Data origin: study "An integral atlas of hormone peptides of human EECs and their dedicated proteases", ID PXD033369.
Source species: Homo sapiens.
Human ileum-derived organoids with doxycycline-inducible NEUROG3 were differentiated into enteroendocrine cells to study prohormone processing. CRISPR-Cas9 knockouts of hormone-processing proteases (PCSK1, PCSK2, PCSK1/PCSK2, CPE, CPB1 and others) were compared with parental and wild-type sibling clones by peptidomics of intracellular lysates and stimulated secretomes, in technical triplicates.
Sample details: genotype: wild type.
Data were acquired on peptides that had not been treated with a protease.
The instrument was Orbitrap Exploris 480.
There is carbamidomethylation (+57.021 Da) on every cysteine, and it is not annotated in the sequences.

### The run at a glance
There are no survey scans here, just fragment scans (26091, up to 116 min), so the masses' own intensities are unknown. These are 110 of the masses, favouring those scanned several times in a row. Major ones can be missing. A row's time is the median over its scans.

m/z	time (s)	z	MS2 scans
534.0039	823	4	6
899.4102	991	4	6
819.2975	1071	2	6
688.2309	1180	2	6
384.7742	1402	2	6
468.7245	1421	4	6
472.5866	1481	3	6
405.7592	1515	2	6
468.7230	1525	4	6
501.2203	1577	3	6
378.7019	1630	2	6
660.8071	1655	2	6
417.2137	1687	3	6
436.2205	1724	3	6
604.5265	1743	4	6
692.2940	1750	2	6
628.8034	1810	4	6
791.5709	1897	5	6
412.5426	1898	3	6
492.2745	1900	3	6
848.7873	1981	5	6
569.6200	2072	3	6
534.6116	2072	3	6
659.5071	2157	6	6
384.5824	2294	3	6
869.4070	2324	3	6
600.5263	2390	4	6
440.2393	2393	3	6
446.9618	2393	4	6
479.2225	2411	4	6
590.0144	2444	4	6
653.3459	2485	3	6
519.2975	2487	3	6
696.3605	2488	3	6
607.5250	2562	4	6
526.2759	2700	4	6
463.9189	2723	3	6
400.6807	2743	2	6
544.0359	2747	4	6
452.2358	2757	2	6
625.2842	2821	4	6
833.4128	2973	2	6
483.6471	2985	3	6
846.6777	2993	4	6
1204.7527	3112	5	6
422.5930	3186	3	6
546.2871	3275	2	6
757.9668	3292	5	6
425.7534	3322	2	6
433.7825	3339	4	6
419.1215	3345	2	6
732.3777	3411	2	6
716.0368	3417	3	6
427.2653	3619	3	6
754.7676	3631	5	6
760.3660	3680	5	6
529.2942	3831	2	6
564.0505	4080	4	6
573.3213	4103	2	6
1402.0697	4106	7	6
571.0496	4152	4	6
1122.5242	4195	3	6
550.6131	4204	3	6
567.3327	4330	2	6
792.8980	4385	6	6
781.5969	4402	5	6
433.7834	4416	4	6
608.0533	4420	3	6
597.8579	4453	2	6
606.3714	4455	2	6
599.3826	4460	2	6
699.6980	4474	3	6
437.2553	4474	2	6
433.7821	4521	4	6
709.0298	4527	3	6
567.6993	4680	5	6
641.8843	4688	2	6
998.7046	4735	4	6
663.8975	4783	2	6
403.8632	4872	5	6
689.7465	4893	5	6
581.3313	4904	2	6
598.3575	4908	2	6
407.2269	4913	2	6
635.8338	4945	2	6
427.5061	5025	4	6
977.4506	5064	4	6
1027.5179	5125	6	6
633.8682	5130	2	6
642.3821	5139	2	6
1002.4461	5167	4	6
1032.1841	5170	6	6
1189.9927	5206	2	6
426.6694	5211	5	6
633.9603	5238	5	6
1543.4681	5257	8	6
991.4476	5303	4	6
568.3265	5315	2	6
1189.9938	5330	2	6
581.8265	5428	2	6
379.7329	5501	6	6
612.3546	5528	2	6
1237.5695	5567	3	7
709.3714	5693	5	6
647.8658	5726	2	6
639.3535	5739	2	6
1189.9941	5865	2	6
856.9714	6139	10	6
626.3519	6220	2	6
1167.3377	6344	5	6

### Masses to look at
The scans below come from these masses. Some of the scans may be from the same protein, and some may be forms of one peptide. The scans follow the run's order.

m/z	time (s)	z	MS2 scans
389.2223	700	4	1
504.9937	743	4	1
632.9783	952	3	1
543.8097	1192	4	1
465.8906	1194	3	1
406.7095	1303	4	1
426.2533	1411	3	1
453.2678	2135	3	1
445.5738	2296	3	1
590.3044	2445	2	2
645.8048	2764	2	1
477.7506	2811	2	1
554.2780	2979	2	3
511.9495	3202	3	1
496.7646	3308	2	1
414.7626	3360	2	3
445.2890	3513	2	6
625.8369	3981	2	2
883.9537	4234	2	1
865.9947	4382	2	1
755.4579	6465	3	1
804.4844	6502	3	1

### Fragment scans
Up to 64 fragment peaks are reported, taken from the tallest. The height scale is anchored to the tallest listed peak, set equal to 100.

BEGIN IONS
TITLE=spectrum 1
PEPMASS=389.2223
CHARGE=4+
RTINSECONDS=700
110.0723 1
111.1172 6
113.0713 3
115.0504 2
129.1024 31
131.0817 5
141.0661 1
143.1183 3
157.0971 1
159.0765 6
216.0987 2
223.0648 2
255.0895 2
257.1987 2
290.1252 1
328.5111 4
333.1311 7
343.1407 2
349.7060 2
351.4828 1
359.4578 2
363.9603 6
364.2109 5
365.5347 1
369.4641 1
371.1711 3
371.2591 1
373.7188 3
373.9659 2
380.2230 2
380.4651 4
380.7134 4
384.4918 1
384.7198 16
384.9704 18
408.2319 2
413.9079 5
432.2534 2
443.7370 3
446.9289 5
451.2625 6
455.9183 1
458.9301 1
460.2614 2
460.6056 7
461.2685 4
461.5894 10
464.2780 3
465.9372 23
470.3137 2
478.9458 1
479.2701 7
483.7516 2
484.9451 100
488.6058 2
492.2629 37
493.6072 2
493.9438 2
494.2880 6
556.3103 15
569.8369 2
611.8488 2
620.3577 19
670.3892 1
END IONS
Fragment assignments: 484.95 [y13+++], 492.26 [y8++], 129.10 [int(GV-CO)], 465.94 [y12+++], 620.36 [y10++], 384.97 [precursor-NH3++++], 384.72 [precursor-H2O++++], 556.31 [y9++], 159.08 [b2], 363.96 [y13++++], 364.21 [y13++++ isotope], 131.08 [a2], 446.93 [y11+++], 413.91 [y10+++], 328.51 [y8+++], 443.74 [y7++], 483.75 [y8-NH3++], 115.05 [int(GG)], 216.10 [b3], 257.20 [int(KK)], 349.71 [y12++++], 611.85 [y10-NH3++], 478.95 [b13+++], 110.07 [imm(H)], 157.10 [int(GV)], 141.07 [b2-H2O]
Shortlist:
1. TGGVKKPHRYRPGT - 0.99

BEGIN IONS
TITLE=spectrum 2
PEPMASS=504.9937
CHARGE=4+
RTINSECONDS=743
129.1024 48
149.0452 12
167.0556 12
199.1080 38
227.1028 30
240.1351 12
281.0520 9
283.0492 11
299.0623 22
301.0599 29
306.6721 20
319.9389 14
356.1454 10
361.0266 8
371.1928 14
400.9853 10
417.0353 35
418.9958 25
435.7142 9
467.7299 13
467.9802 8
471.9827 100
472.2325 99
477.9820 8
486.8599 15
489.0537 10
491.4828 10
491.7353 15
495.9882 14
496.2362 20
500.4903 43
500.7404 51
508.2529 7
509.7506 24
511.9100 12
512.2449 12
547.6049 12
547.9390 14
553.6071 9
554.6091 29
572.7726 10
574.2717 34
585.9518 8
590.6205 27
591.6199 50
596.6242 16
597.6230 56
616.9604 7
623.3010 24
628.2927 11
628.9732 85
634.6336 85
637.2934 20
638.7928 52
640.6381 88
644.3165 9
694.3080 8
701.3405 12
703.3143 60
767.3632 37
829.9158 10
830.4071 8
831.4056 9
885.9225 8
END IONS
Fragment assignments: 500.74 [precursor-NH3++++], 129.10 [b2++], 500.49 [precursor-H2O++++], 306.67 [b5++], 371.19 [b6++]
Shortlist:
1. KKEEPEPETEAVSSSQEI - 0.60

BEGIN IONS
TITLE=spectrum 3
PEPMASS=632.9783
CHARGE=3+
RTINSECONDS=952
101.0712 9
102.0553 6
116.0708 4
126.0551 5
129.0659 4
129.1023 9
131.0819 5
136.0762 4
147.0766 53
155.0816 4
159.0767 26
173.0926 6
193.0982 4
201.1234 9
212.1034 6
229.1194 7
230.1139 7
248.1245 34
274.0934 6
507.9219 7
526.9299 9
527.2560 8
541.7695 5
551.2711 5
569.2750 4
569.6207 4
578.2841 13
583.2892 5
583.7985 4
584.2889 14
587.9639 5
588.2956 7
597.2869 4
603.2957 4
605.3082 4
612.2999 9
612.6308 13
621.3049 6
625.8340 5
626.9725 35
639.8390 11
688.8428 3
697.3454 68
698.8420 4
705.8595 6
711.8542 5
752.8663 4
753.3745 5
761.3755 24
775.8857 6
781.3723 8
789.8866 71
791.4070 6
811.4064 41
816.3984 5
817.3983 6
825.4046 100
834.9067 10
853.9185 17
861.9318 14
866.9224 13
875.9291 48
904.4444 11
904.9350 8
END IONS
Fragment assignments: 825.40 [b15++], 789.89 [b14++], 697.35 [b12++], 147.08 [y2], 875.93 [b16++], 626.97 [precursor-H2O+++], 248.12 [y3], 159.08 [int(TG)], 761.38 [b13++], 866.92 [b16-H2O++], 904.44 [b17++], 639.84 [b11++], 834.91 [y16++], 201.12 [a2], 101.07 [imm(Q)], 781.37 [b14-NH3++], 229.12 [b2], 230.11 [y3-H2O], 102.06 [imm(E)], 173.09 [int(AT)], 131.08 [int(TG-CO)], 541.77 [b9++], 816.40 [b15-H2O++], 753.37 [b13-NH3++ isotope], 752.87 [b13-NH3++], 155.08 [int(AT-H2O)], 129.07 [y2-H2O]
Shortlist:
1. VEPDRRNQSPVDQGATGA - 0.99

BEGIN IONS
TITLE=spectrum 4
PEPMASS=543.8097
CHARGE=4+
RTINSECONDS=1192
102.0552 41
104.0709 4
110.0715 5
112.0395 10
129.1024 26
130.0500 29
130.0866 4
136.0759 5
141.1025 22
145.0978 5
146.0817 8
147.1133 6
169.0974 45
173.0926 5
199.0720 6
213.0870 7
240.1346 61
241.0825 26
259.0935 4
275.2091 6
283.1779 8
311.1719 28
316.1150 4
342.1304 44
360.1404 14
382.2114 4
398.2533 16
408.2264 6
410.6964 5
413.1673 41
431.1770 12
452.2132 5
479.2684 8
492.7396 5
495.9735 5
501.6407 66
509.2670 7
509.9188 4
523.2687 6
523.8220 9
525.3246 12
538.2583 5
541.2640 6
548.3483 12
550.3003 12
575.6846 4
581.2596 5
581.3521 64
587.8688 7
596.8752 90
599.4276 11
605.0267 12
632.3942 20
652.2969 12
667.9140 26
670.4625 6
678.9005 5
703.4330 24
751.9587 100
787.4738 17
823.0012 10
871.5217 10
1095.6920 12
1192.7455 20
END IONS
Fragment assignments: 751.96 [y15++], 596.88 [y11++], 501.64 [y15+++], 581.35 [y18+++], 240.13 [int(APA)], 169.10 [int(AP)], 342.13 [b3-H2O], 413.17 [b4-H2O], 102.06 [a1], 130.05 [b1], 311.17 [int(APAA)], 667.91 [y13++], 241.08 [b2-H2O], 129.10 [y1-H2O], 703.43 [y14++], 141.10 [int(AP-CO)], 632.39 [y12++], 1192.75 [y11], 787.47 [y16++], 398.25 [y11+++], 360.14 [b3], 652.30 [b7-H2O], 548.35 [y10++], 605.03 [y19+++], 525.32 [y16+++], 431.18 [b4], 1095.69 [y10], 599.43 [y5], 823.00 [y17++], 871.52 [y18++], 587.87 [y11-H2O++], 408.23 [int(PAAPA)], 147.11 [y1], 275.21 [y2], 670.46 [y6], 173.09 [int(TA)], 145.10 [int(TA-CO)], 581.26 [b6-H2O], 259.09 [b2], 130.09 [y1-NH3]
Shortlist:
1. [Acetyl]-SETAPAAPAAAPPAEKAPVKKK - 0.99

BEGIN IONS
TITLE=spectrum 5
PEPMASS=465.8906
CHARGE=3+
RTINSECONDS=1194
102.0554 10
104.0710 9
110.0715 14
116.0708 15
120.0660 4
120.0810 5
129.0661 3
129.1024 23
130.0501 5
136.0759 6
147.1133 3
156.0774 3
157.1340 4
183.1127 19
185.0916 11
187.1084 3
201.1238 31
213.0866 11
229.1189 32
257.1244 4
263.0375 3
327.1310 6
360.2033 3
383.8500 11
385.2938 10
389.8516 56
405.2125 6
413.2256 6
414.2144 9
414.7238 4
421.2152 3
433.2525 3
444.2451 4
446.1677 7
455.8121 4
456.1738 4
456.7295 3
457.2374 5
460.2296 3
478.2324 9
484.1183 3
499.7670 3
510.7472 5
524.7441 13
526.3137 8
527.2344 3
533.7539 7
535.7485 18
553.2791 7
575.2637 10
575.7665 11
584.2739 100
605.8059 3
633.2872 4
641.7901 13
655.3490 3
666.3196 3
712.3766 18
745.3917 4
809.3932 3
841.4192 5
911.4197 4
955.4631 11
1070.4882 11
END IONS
Fragment assignments: 584.27 [y10++], 389.85 [y10+++], 229.12 [b2], 201.12 [a2], 712.38 [y6], 535.75 [y9++], 110.07 [imm(H)], 641.79 [y11++], 955.46 [y8], 213.09 [int(DP)], 1070.49 [y9], 185.09 [int(DP-CO)], 575.77 [y10-NH3++], 575.26 [y10-H2O++], 102.06 [y1-H2O], 478.23 [y8++], 526.31 [y4], 413.23 [y3], 327.13 [int(PDN)], 841.42 [y7], 120.07 [y1], 257.12 [y2], 456.17 [int(PDNE)], 129.07 [y2++], 527.23 [y9-NH3++], 655.35 [y5], 421.22 [y7++]
Shortlist:
1. LDPDNEGELRHT - 0.99

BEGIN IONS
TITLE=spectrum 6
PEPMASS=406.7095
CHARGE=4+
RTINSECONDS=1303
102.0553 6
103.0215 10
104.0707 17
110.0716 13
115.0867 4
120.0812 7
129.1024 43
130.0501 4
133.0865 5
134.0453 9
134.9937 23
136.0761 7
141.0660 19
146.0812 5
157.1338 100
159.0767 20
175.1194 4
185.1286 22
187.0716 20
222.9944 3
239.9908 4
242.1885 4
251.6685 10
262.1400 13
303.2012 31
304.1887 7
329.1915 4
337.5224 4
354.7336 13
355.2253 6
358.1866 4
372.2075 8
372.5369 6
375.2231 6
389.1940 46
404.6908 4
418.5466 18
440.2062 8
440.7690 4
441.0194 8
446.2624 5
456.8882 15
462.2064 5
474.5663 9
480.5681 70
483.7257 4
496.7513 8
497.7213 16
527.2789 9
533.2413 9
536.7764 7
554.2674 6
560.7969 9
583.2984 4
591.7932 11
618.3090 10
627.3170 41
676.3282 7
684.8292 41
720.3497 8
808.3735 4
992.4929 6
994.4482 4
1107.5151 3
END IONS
Fragment assignments: 157.13 [a2], 480.57 [y13+++], 627.32 [y11++], 684.83 [y12++], 185.13 [b2], 159.08 [int(AD-CO)], 187.07 [int(AD)], 418.55 [y11+++], 456.89 [y12+++], 110.07 [imm(H)], 262.14 [y2], 591.79 [y10++], 618.31 [y11-H2O++], 134.05 [y1], 527.28 [y9++], 720.35 [y13++], 375.22 [y3], 102.06 [imm(E)], 446.26 [y4], 242.19 [int(LK)]
Shortlist:
1. AIADAEQRGEHALKD - 0.99

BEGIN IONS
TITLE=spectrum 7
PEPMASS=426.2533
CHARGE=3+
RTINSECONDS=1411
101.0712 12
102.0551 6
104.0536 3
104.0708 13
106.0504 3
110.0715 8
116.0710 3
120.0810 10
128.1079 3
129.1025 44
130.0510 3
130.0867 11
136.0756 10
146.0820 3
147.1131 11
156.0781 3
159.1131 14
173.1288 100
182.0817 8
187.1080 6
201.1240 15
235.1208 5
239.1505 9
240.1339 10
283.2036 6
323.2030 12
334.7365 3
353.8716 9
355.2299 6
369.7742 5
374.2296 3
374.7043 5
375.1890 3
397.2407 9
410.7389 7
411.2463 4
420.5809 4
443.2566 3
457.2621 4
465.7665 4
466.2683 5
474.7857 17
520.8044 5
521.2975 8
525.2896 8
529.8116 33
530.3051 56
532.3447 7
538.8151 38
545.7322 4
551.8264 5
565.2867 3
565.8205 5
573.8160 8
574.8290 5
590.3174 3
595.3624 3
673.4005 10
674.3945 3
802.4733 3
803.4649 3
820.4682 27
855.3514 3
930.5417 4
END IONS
Fragment assignments: 173.13 [a2], 530.31 [y9-NH3++], 129.10 [y1-H2O], 538.82 [y9++], 529.81 [y9-H2O++], 820.47 [y7], 474.79 [y8++], 201.12 [b2], 101.07 [imm(Q)], 130.09 [y1-NH3], 147.11 [y1], 673.40 [y6], 120.08 [imm(F)], 397.24 [y10+++], 410.74 [y7++], 102.06 [imm(E)], 466.27 [y8-NH3++], 565.82 [b10++], 595.36 [y10++]
Shortlist:
1. SIQKFGERALK - 0.99

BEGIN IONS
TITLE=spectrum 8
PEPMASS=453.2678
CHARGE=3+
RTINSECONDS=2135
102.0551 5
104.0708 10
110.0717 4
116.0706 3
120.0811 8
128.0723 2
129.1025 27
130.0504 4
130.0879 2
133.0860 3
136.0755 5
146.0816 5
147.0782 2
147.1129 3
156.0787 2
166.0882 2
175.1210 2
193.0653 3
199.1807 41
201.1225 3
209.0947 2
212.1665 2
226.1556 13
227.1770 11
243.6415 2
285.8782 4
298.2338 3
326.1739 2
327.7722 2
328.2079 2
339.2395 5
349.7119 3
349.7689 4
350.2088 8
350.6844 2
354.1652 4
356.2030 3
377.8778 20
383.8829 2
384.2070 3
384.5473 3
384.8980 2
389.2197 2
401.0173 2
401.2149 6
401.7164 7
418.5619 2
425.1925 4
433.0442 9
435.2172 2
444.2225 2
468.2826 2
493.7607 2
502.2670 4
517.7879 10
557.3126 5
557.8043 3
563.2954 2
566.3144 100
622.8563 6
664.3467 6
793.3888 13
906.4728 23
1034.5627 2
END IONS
Fragment assignments: 566.31 [y9++], 199.18 [a2], 129.10 [y1-H2O], 906.47 [y7], 377.88 [y9+++], 793.39 [y6], 226.16 [int(PK)], 227.18 [b2], 517.79 [y8++], 622.86 [y10++], 664.35 [y5], 339.24 [int(LPK)], 557.31 [y9-H2O++], 102.06 [imm(E)], 557.80 [y9-NH3++], 147.11 [y1], 1034.56 [y8], 130.09 [y1-NH3], 468.28 [int(PKIE)], 563.30 [y4]
Shortlist:
1. LLPKIETMREK - 0.99

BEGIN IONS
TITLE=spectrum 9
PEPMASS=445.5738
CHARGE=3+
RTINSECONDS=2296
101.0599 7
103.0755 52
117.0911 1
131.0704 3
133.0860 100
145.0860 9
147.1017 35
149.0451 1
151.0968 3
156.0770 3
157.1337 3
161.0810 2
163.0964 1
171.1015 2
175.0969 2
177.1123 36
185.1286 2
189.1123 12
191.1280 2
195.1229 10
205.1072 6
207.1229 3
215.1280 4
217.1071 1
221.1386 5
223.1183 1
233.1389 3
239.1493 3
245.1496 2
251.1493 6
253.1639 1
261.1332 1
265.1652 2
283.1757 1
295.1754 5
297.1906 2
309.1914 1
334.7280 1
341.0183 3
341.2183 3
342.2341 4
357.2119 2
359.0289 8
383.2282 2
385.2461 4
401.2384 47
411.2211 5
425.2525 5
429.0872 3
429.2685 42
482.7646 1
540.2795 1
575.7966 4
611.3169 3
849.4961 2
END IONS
Fragment assignments: 251.15 [y2-H2O], 425.25 [y7++], 575.80 [y10++], 611.32 [y11++], 156.08 [y1], 157.13 [a2], 849.50 [y7], 185.13 [b2], 482.76 [y8++], 540.28 [y9++]
Shortlist:
1. LAADDPEVRVLH - 0.90

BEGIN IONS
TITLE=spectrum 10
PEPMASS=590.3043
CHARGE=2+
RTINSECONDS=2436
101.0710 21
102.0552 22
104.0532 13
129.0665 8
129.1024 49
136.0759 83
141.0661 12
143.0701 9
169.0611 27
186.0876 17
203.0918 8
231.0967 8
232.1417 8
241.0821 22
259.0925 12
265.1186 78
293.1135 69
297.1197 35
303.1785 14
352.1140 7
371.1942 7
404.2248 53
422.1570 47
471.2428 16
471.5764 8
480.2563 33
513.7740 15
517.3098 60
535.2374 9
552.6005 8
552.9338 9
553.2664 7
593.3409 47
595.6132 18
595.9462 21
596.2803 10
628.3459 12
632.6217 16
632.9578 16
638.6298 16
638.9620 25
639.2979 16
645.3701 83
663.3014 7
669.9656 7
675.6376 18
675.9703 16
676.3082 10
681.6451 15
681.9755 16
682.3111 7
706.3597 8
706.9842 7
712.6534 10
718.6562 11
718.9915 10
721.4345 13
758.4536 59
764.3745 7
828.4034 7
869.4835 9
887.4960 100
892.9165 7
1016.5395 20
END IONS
Fragment assignments: 887.50 [y8], 136.08 [imm(Y)], 645.37 [y6], 265.12 [a2], 293.11 [b2], 517.31 [y5], 758.45 [y7], 404.22 [y4], 422.16 [b3], 102.06 [imm(E)], 241.08 [int(EE-H2O)], 101.07 [imm(Q)], 1016.54 [y9], 303.18 [y3], 259.09 [int(EE)], 628.35 [y6-NH3], 535.24 [b4], 869.48 [y8-H2O], 231.10 [int(EE-CO)], 129.07 [int(AG)], 232.14 [y2], 663.30 [b5], 371.19 [int(ELQ)]
Shortlist:
1. YEELQITAGR - 0.99

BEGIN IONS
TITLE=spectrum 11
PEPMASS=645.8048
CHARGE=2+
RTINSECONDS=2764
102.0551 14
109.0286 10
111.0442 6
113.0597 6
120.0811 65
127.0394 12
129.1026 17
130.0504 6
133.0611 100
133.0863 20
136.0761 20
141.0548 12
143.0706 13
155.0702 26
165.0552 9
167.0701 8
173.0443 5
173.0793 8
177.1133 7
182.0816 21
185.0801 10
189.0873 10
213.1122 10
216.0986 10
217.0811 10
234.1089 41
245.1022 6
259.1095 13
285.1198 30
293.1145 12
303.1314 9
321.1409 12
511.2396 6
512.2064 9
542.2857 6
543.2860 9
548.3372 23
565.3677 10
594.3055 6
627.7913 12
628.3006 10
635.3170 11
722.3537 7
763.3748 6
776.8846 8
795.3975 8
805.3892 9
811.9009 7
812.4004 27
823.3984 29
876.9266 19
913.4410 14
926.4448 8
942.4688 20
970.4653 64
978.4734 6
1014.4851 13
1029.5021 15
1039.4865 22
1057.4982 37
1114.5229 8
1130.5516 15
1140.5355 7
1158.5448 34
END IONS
Fragment assignments: 133.06 [y1], 120.08 [imm(F)], 970.47 [b8], 234.11 [y2], 1057.50 [b9], 1158.54 [b10], 823.40 [b7], 1039.49 [b9-H2O], 942.47 [a8], 1130.55 [a10], 1029.50 [a9], 102.06 [a1], 913.44 [y8], 1014.49 [y9], 259.11 [b2-H2O], 321.14 [y3], 635.32 [b5], 217.08 [y2-NH3], 189.09 [int(ST)], 216.10 [y2-H2O], 303.13 [y3-H2O], 805.39 [b7-H2O], 795.40 [a7], 722.35 [b6], 1140.54 [b10-H2O], 130.05 [b1]
Shortlist:
1. [Acetyl]-SFTTRSTFSTN - 0.99

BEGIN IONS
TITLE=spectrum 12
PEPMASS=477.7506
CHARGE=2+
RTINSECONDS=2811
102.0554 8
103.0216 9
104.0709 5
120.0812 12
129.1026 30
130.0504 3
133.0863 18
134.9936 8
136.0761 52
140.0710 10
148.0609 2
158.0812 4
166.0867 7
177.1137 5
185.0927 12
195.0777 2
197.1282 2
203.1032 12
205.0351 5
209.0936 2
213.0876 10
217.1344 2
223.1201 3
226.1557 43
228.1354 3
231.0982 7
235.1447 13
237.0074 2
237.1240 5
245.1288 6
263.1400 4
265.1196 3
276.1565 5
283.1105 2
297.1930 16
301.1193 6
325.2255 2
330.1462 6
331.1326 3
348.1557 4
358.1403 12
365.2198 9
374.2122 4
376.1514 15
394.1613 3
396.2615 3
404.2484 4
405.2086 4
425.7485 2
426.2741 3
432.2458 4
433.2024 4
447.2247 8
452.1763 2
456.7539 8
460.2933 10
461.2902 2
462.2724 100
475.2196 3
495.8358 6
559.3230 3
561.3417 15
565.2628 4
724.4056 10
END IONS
Fragment assignments: 462.27 [y4], 136.08 [imm(Y)], 226.16 [int(PK)], 297.19 [int(PKA)], 561.34 [y5], 376.15 [b3-H2O], 235.14 [int(YV-CO)], 203.10 [a2], 120.08 [imm(F)], 724.41 [y6], 213.09 [b2-H2O], 365.22 [y3], 102.06 [a1], 231.10 [b2], 166.09 [y1], 237.12 [y2], 263.14 [int(YV)], 396.26 [int(VPKA)], 394.16 [b3], 265.12 [int(TY)], 475.22 [b4-H2O], 197.13 [int(VP)], 325.23 [int(VPK)]
Shortlist:
1. ETYVPKAF - 0.99

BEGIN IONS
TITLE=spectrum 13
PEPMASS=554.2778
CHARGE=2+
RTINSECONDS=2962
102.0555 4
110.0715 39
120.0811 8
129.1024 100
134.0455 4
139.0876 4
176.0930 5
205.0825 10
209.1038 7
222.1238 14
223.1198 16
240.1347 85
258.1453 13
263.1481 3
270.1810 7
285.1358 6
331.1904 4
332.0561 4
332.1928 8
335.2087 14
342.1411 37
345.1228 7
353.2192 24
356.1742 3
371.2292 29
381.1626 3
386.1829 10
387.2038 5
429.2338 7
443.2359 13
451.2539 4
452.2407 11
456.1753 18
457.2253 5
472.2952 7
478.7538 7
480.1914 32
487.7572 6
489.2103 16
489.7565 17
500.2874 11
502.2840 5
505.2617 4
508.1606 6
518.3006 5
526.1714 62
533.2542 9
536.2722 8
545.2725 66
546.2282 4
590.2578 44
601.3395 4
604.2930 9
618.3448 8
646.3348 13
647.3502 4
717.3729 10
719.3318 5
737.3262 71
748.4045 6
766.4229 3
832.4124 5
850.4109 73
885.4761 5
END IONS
Fragment assignments: 240.13 [b2-H2O], 850.41 [y7], 737.33 [y6], 545.27 [precursor-H2O++], 590.26 [y5], 110.07 [imm(H)], 342.14 [y3], 371.23 [b3], 353.22 [b3-H2O], 489.76 [y8++], 489.21 [y4], 258.15 [b2], 443.24 [b7-H2O++], 500.29 [b4-H2O], 452.24 [b7++], 386.18 [int(TFH)], 205.08 [y2], 533.25 [int(FTFH)], 120.08 [imm(F)], 209.10 [int(HA)], 478.75 [b8-H2O++], 487.76 [b8++], 748.40 [b6-H2O], 285.14 [int(FH)], 518.30 [b4], 102.06 [a1], 601.34 [b5-H2O], 134.05 [y1], 356.17 [int(FHA)]
Shortlist:
1. EKLFTFHAD - 0.99

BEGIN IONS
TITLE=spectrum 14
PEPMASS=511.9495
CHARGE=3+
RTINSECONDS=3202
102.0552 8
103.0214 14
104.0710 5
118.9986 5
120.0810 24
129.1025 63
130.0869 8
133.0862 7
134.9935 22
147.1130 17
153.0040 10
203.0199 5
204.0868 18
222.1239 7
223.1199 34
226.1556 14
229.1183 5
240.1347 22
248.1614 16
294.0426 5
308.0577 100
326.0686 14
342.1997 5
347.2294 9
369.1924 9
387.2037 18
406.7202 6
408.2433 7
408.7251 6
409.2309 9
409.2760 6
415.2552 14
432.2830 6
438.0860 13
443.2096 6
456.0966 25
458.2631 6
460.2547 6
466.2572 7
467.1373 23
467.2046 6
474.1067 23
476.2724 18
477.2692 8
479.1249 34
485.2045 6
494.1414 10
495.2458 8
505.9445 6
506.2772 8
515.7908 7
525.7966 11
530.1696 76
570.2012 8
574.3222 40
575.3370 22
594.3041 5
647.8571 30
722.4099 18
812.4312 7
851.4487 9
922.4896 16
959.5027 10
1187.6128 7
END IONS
Fragment assignments: 129.10 [y1-H2O], 574.32 [y10++], 647.86 [y11++], 120.08 [imm(F)], 240.13 [b2], 575.34 [y5], 387.20 [b3], 476.27 [y4], 722.41 [y6], 147.11 [y1], 248.16 [y2], 922.49 [y8], 525.80 [y9++], 959.50 [b8], 369.19 [b3-H2O], 851.45 [y7], 347.23 [y3], 102.06 [imm(E)], 130.09 [y1-NH3], 506.28 [precursor-NH3+++], 222.12 [b2-H2O], 1187.61 [b10], 812.43 [b7], 505.94 [precursor-H2O+++], 406.72 [b7++], 458.26 [y4-H2O], 594.30 [b10++], 342.20 [b6++]
Shortlist:
1. [Gln->pyro-Glu]-QKFPKAEFVEVTK - 0.99

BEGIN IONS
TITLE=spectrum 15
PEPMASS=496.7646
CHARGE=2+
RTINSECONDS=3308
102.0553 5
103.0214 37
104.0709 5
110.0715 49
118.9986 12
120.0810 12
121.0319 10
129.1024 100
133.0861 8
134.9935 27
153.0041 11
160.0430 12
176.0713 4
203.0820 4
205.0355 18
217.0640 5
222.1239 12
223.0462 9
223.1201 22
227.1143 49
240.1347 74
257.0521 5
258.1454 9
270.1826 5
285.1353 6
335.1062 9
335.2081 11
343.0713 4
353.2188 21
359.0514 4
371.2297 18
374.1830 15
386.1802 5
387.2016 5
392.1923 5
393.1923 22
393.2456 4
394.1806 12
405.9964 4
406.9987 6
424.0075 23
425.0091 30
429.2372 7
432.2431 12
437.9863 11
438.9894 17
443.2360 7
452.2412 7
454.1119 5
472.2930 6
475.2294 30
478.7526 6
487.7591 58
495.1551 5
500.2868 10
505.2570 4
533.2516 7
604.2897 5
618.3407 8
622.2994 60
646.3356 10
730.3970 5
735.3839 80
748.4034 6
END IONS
Against scan 13, the neutral mass is about 115.03 Da lighter. Recurring here: that scan's b2, b3 and b7++. Shifted by that mass: scan 13's y3 to 227.11 (y2 here), y4 to 374.18 (y3 here), y5 to 475.23 (y4 here), y6 to 622.30 (y5 here), y7 to 735.38 (y6 here).
Fragment assignments: 735.38 [y6], 240.13 [b2-H2O], 622.30 [y5], 487.76 [precursor-H2O++], 227.11 [y2], 110.07 [imm(H)], 475.23 [y4], 353.22 [b3-H2O], 371.23 [b3], 374.18 [y3], 120.08 [imm(F)], 432.24 [y7++], 500.29 [b4-H2O], 258.15 [b2], 452.24 [b7++], 443.24 [b7-H2O++], 533.25 [int(FTFH)], 285.14 [int(FH)], 748.40 [b6-H2O], 386.18 [int(TFH)], 102.06 [a1], 604.29 [y5-H2O]
Shortlist:
1. EKLFTFHA - 0.99

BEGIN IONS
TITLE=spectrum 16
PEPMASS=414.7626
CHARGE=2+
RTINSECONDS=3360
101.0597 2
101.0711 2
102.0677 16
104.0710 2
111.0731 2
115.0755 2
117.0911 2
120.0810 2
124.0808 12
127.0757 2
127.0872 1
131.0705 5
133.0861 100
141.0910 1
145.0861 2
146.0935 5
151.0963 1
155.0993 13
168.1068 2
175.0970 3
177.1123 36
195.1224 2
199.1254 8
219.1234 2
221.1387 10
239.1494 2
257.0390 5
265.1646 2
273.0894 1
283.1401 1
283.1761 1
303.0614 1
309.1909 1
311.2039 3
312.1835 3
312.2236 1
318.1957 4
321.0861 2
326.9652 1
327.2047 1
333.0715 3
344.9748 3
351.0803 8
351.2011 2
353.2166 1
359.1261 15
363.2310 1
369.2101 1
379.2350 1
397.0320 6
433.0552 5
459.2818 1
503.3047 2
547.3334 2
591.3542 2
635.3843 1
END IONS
Fragment assignments: none
Shortlist: unidentified

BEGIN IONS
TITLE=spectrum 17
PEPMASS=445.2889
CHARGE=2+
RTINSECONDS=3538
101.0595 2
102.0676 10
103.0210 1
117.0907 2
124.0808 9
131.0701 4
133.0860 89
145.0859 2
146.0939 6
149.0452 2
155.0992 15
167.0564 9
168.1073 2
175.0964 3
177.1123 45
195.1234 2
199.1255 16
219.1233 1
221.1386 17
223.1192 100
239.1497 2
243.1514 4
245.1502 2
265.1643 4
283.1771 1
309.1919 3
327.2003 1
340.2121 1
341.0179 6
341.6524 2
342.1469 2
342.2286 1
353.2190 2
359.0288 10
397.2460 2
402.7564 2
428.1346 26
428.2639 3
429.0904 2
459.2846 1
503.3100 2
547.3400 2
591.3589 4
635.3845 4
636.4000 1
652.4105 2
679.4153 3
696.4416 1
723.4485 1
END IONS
Fragment assignments: none
Shortlist: none found

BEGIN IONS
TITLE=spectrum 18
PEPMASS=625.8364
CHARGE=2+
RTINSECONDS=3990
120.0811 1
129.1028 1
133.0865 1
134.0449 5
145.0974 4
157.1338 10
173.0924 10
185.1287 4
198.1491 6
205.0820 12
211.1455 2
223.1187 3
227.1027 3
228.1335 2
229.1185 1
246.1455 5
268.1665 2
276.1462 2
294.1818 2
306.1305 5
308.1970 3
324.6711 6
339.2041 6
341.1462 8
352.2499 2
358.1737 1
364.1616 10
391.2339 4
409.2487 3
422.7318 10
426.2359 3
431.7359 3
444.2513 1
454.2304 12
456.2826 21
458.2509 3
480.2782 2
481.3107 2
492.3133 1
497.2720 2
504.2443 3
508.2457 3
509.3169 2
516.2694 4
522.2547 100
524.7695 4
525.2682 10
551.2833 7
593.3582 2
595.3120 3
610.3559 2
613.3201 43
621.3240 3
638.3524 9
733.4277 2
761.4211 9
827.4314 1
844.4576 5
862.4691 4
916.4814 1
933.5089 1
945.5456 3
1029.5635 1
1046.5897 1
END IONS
Fragment assignments: 613.32 [y6], 205.08 [y2], 454.23 [int(IPEN)], 525.27 [b5], 157.13 [a2], 638.35 [b6], 341.15 [int(PEN)], 551.28 [int(PENLP)], 134.04 [y1], 306.13 [y3], 516.27 [y5], 185.13 [b2], 621.32 [b6-NH3], 595.31 [y6-H2O], 508.25 [b5-NH3], 945.55 [b9], 409.25 [int(PPLT)], 308.20 [int(LPP)], 610.36 [a6], 497.27 [a5], 1046.59 [b10], 1029.56 [b10-NH3]
Shortlist:
1. AIPENLPPLTAD - 0.99

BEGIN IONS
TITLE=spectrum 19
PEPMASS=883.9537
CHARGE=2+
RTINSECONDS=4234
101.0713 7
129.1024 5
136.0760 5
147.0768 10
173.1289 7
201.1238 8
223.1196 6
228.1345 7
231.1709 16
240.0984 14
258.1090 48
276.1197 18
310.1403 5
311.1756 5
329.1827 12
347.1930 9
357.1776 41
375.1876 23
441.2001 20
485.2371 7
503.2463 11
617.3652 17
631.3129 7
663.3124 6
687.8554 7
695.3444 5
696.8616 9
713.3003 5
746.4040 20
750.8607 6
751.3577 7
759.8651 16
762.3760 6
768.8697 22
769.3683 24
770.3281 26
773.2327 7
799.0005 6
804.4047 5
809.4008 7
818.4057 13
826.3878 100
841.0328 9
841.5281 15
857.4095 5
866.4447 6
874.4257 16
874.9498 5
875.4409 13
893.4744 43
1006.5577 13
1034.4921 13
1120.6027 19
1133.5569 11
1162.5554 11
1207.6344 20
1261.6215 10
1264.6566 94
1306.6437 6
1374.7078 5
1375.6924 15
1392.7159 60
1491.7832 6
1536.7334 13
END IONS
Fragment assignments: 1264.66 [y11], 1392.72 [y12], 258.11 [b3-H2O], 893.47 [y7], 357.18 [b4-H2O], 769.37 [b14++ isotope], 375.19 [b4], 768.87 [b14++], 746.40 [y6], 1207.63 [y10], 1120.60 [y9], 276.12 [b3], 617.37 [y5], 759.87 [b14-H2O++], 231.17 [y2], 874.43 [b9], 1375.69 [y12-NH3], 1006.56 [y8], 1536.73 [b14], 875.44 [precursor-NH3++], 818.41 [b15++], 329.18 [int(TVQ)], 503.25 [b5], 147.08 [a2], 696.86 [y12++], 347.19 [a4], 201.12 [int(TV)], 228.13 [int(VQ)], 809.40 [b15-H2O++], 173.13 [int(TV-CO)], 101.07 [imm(Q)], 485.24 [b5-H2O], 687.86 [y12-H2O++], 1306.64 [b12], 1491.78 [y13], 874.95 [precursor-H2O++], 1374.71 [y12-H2O], 857.41 [b9-NH3], 695.34 [b13-H2O++]
Shortlist:
1. SSTVQGSNIFERTEVL - 0.99

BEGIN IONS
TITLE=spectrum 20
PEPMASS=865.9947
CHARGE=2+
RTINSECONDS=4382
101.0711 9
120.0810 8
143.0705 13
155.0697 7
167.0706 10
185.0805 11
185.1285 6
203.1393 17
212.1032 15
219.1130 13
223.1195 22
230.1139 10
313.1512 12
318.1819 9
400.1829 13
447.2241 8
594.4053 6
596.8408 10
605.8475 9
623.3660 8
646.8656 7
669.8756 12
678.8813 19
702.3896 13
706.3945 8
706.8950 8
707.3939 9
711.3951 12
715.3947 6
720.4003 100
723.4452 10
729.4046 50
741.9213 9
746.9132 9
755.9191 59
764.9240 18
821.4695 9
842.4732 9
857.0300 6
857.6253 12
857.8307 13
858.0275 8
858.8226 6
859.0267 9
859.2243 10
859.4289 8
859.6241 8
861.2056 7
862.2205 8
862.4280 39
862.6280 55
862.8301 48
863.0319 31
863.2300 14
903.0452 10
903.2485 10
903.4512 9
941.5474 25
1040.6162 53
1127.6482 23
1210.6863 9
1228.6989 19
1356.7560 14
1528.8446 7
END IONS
Fragment assignments: 720.40 [b14-H2O++], 755.92 [b15-H2O++], 1040.62 [b10], 941.55 [b9], 1127.65 [b11], 1228.70 [b12], 678.88 [b13++], 764.92 [b15++], 203.14 [y2], 212.10 [int(TQ-H2O)], 1356.76 [b13], 219.11 [b2], 669.88 [b13-H2O++], 230.11 [int(TQ)], 101.07 [imm(Q)], 318.18 [b3], 605.85 [b12-H2O++], 821.47 [b16++], 842.47 [b8], 1210.69 [b12-H2O], 447.22 [b4], 120.08 [imm(F)], 1528.84 [b15], 185.13 [y2-H2O]
Shortlist:
1. FAVEGPKLVVSTQTALA - 0.99

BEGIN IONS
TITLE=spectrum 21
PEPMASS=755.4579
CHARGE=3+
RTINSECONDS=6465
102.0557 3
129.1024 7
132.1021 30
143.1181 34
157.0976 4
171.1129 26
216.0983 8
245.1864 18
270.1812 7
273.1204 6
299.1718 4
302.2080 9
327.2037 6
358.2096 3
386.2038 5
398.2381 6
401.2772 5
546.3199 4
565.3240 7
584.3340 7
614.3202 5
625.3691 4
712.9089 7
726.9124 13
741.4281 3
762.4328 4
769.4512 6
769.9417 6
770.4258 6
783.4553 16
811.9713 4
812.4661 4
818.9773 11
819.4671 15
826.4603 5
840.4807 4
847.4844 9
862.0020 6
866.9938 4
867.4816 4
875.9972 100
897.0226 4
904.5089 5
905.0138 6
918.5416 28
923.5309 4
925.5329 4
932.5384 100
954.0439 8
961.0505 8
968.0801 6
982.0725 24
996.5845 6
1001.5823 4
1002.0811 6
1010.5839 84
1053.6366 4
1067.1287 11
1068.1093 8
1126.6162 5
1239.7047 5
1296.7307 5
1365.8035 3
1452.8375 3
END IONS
Fragment assignments: 932.54 [b19++], 876.00 [b18++], 1010.58 [b21++], 143.12 [int(GL-CO)], 132.10 [y1], 171.11 [int(GL)], 982.07 [b20++], 245.19 [y2], 783.46 [b15++], 726.91 [b14++], 818.98 [b16++], 1067.13 [b22++], 302.21 [y3], 847.48 [b17++], 216.10 [b2], 270.18 [int(VLG)], 129.10 [int(GV-CO)], 273.12 [b3], 327.20 [int(VLGG)], 1002.08 [b21-H2O++ isotope], 386.20 [b4], 1239.70 [b11], 1126.62 [b10], 401.28 [y4], 1296.73 [b12], 614.32 [b6], 299.17 [int(QGL)], 867.48 [b18-NH3++], 923.53 [b19-H2O++], 157.10 [int(GV)], 1001.58 [b21-H2O++], 866.99 [b18-H2O++], 102.06 [imm(E)], 358.21 [a4]
Shortlist:
1. SQGLLDRKEVLGGVIAGGLVGLI - 0.90

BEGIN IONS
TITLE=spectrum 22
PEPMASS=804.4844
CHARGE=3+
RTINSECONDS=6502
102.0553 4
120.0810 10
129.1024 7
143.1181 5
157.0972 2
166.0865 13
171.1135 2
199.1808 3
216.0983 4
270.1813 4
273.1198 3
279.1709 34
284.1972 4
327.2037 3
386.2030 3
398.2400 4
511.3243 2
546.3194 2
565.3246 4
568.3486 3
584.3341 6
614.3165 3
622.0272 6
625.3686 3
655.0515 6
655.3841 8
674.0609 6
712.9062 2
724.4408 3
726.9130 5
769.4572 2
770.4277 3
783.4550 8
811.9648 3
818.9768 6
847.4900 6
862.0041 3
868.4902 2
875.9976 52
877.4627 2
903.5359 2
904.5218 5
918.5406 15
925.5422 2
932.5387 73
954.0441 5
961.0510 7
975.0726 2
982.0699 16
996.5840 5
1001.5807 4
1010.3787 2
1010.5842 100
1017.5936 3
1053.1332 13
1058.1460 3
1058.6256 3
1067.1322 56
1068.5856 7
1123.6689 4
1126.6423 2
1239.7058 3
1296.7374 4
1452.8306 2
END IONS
Against scan 21, the neutral mass is about 147.08 Da heavier. The peaks in common include that scan's b15++, b16++, b17++, b18++, b19++, b20++, b21++ and b22++.
Fragment assignments: 1010.58 [b21++], 932.54 [b19++], 1067.13 [b22++], 876.00 [b18++], 279.17 [y2], 982.07 [b20++], 166.09 [y1], 120.08 [imm(F)], 783.46 [b15++], 129.10 [int(GV-CO)], 818.98 [b16++], 847.49 [b17++], 726.91 [b14++], 143.12 [int(GL-CO)], 1123.67 [b23++], 284.20 [int(GLL)], 102.06 [imm(E)], 216.10 [b2], 1001.58 [b21-H2O++], 1296.74 [b12], 270.18 [int(VLG)], 1058.63 [b22-NH3++], 1239.71 [b11], 327.20 [int(VLGG)], 770.43 [b7], 273.12 [b3], 614.32 [b6], 386.20 [b4], 157.10 [int(GV)], 1452.83 [b14], 171.11 [int(GL)]
Shortlist:
1. SQGLLDRKEVLGGVIAGGLVGLIF - 0.90

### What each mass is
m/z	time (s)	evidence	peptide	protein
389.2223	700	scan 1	TGGVKKPHRYRPGT	H3C1 (or a close relative)
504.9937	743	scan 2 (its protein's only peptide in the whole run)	KKEEPEPETEAVSSSQEI (uncertain)	ZMYND11, if the peptide is right (rests on one peptide)
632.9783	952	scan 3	VEPDRRNQSPVDQGATGA	SDC1
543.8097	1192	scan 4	[Acetyl]-SETAPAAPAAAPPAEKAPVKKK	H1-2
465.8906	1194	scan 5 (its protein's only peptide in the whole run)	LDPDNEGELRHT	SLC39A10 (rests on one peptide)
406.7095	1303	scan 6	AIADAEQRGEHALKD	KRT2 (or a close relative), a contaminant
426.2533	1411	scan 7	SIQKFGERALK	ALB of Bos taurus, a contaminant
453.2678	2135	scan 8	LLPKIETMREK	ALB of Bos taurus, a contaminant
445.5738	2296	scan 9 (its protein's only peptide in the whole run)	LAADDPEVRVLH	EFNA1 (rests on one peptide)
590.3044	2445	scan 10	YEELQITAGR	KRT1 (or a close relative), a contaminant
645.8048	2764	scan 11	[Acetyl]-SFTTRSTFSTN	KRT18 (or a close relative)
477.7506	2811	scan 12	ETYVPKAF	ALB of Bos taurus, a contaminant
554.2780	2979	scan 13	EKLFTFHAD	ALB of Bos taurus, a contaminant
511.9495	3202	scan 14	[Gln->pyro-Glu]-QKFPKAEFVEVTK	ALB of Bos taurus, a contaminant
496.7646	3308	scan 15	EKLFTFHA	ALB of Bos taurus, a contaminant
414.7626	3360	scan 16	not assigned	-
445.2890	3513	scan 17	not assigned	-
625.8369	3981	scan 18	AIPENLPPLTAD	ALB of Bos taurus, a contaminant
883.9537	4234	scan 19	SSTVQGSNIFERTEVL	SDC4
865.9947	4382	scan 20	FAVEGPKLVVSTQTALA	ALB of Bos taurus, a contaminant
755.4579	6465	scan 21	SQGLLDRKEVLGGVIAGGLVGLI	SDC1
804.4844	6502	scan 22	SQGLLDRKEVLGGVIAGGLVGLIF	SDC1

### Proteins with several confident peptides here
- Scans 3, 21 and 22: 3 peptides of Syndecan-1 (SDC1, P18827). These scans cover residues 225-266 of its 310 residues.
- Scans 7, 8, 12, 13, 14, 15, 18 and 20: 8 peptides of Albumin (ALB, P02769, Bos taurus), a common contaminant. These scans cover residues 201-211, 225-235, 244-256, 320-331, 518-525, 527-535 and 591-607 of its 607 residues.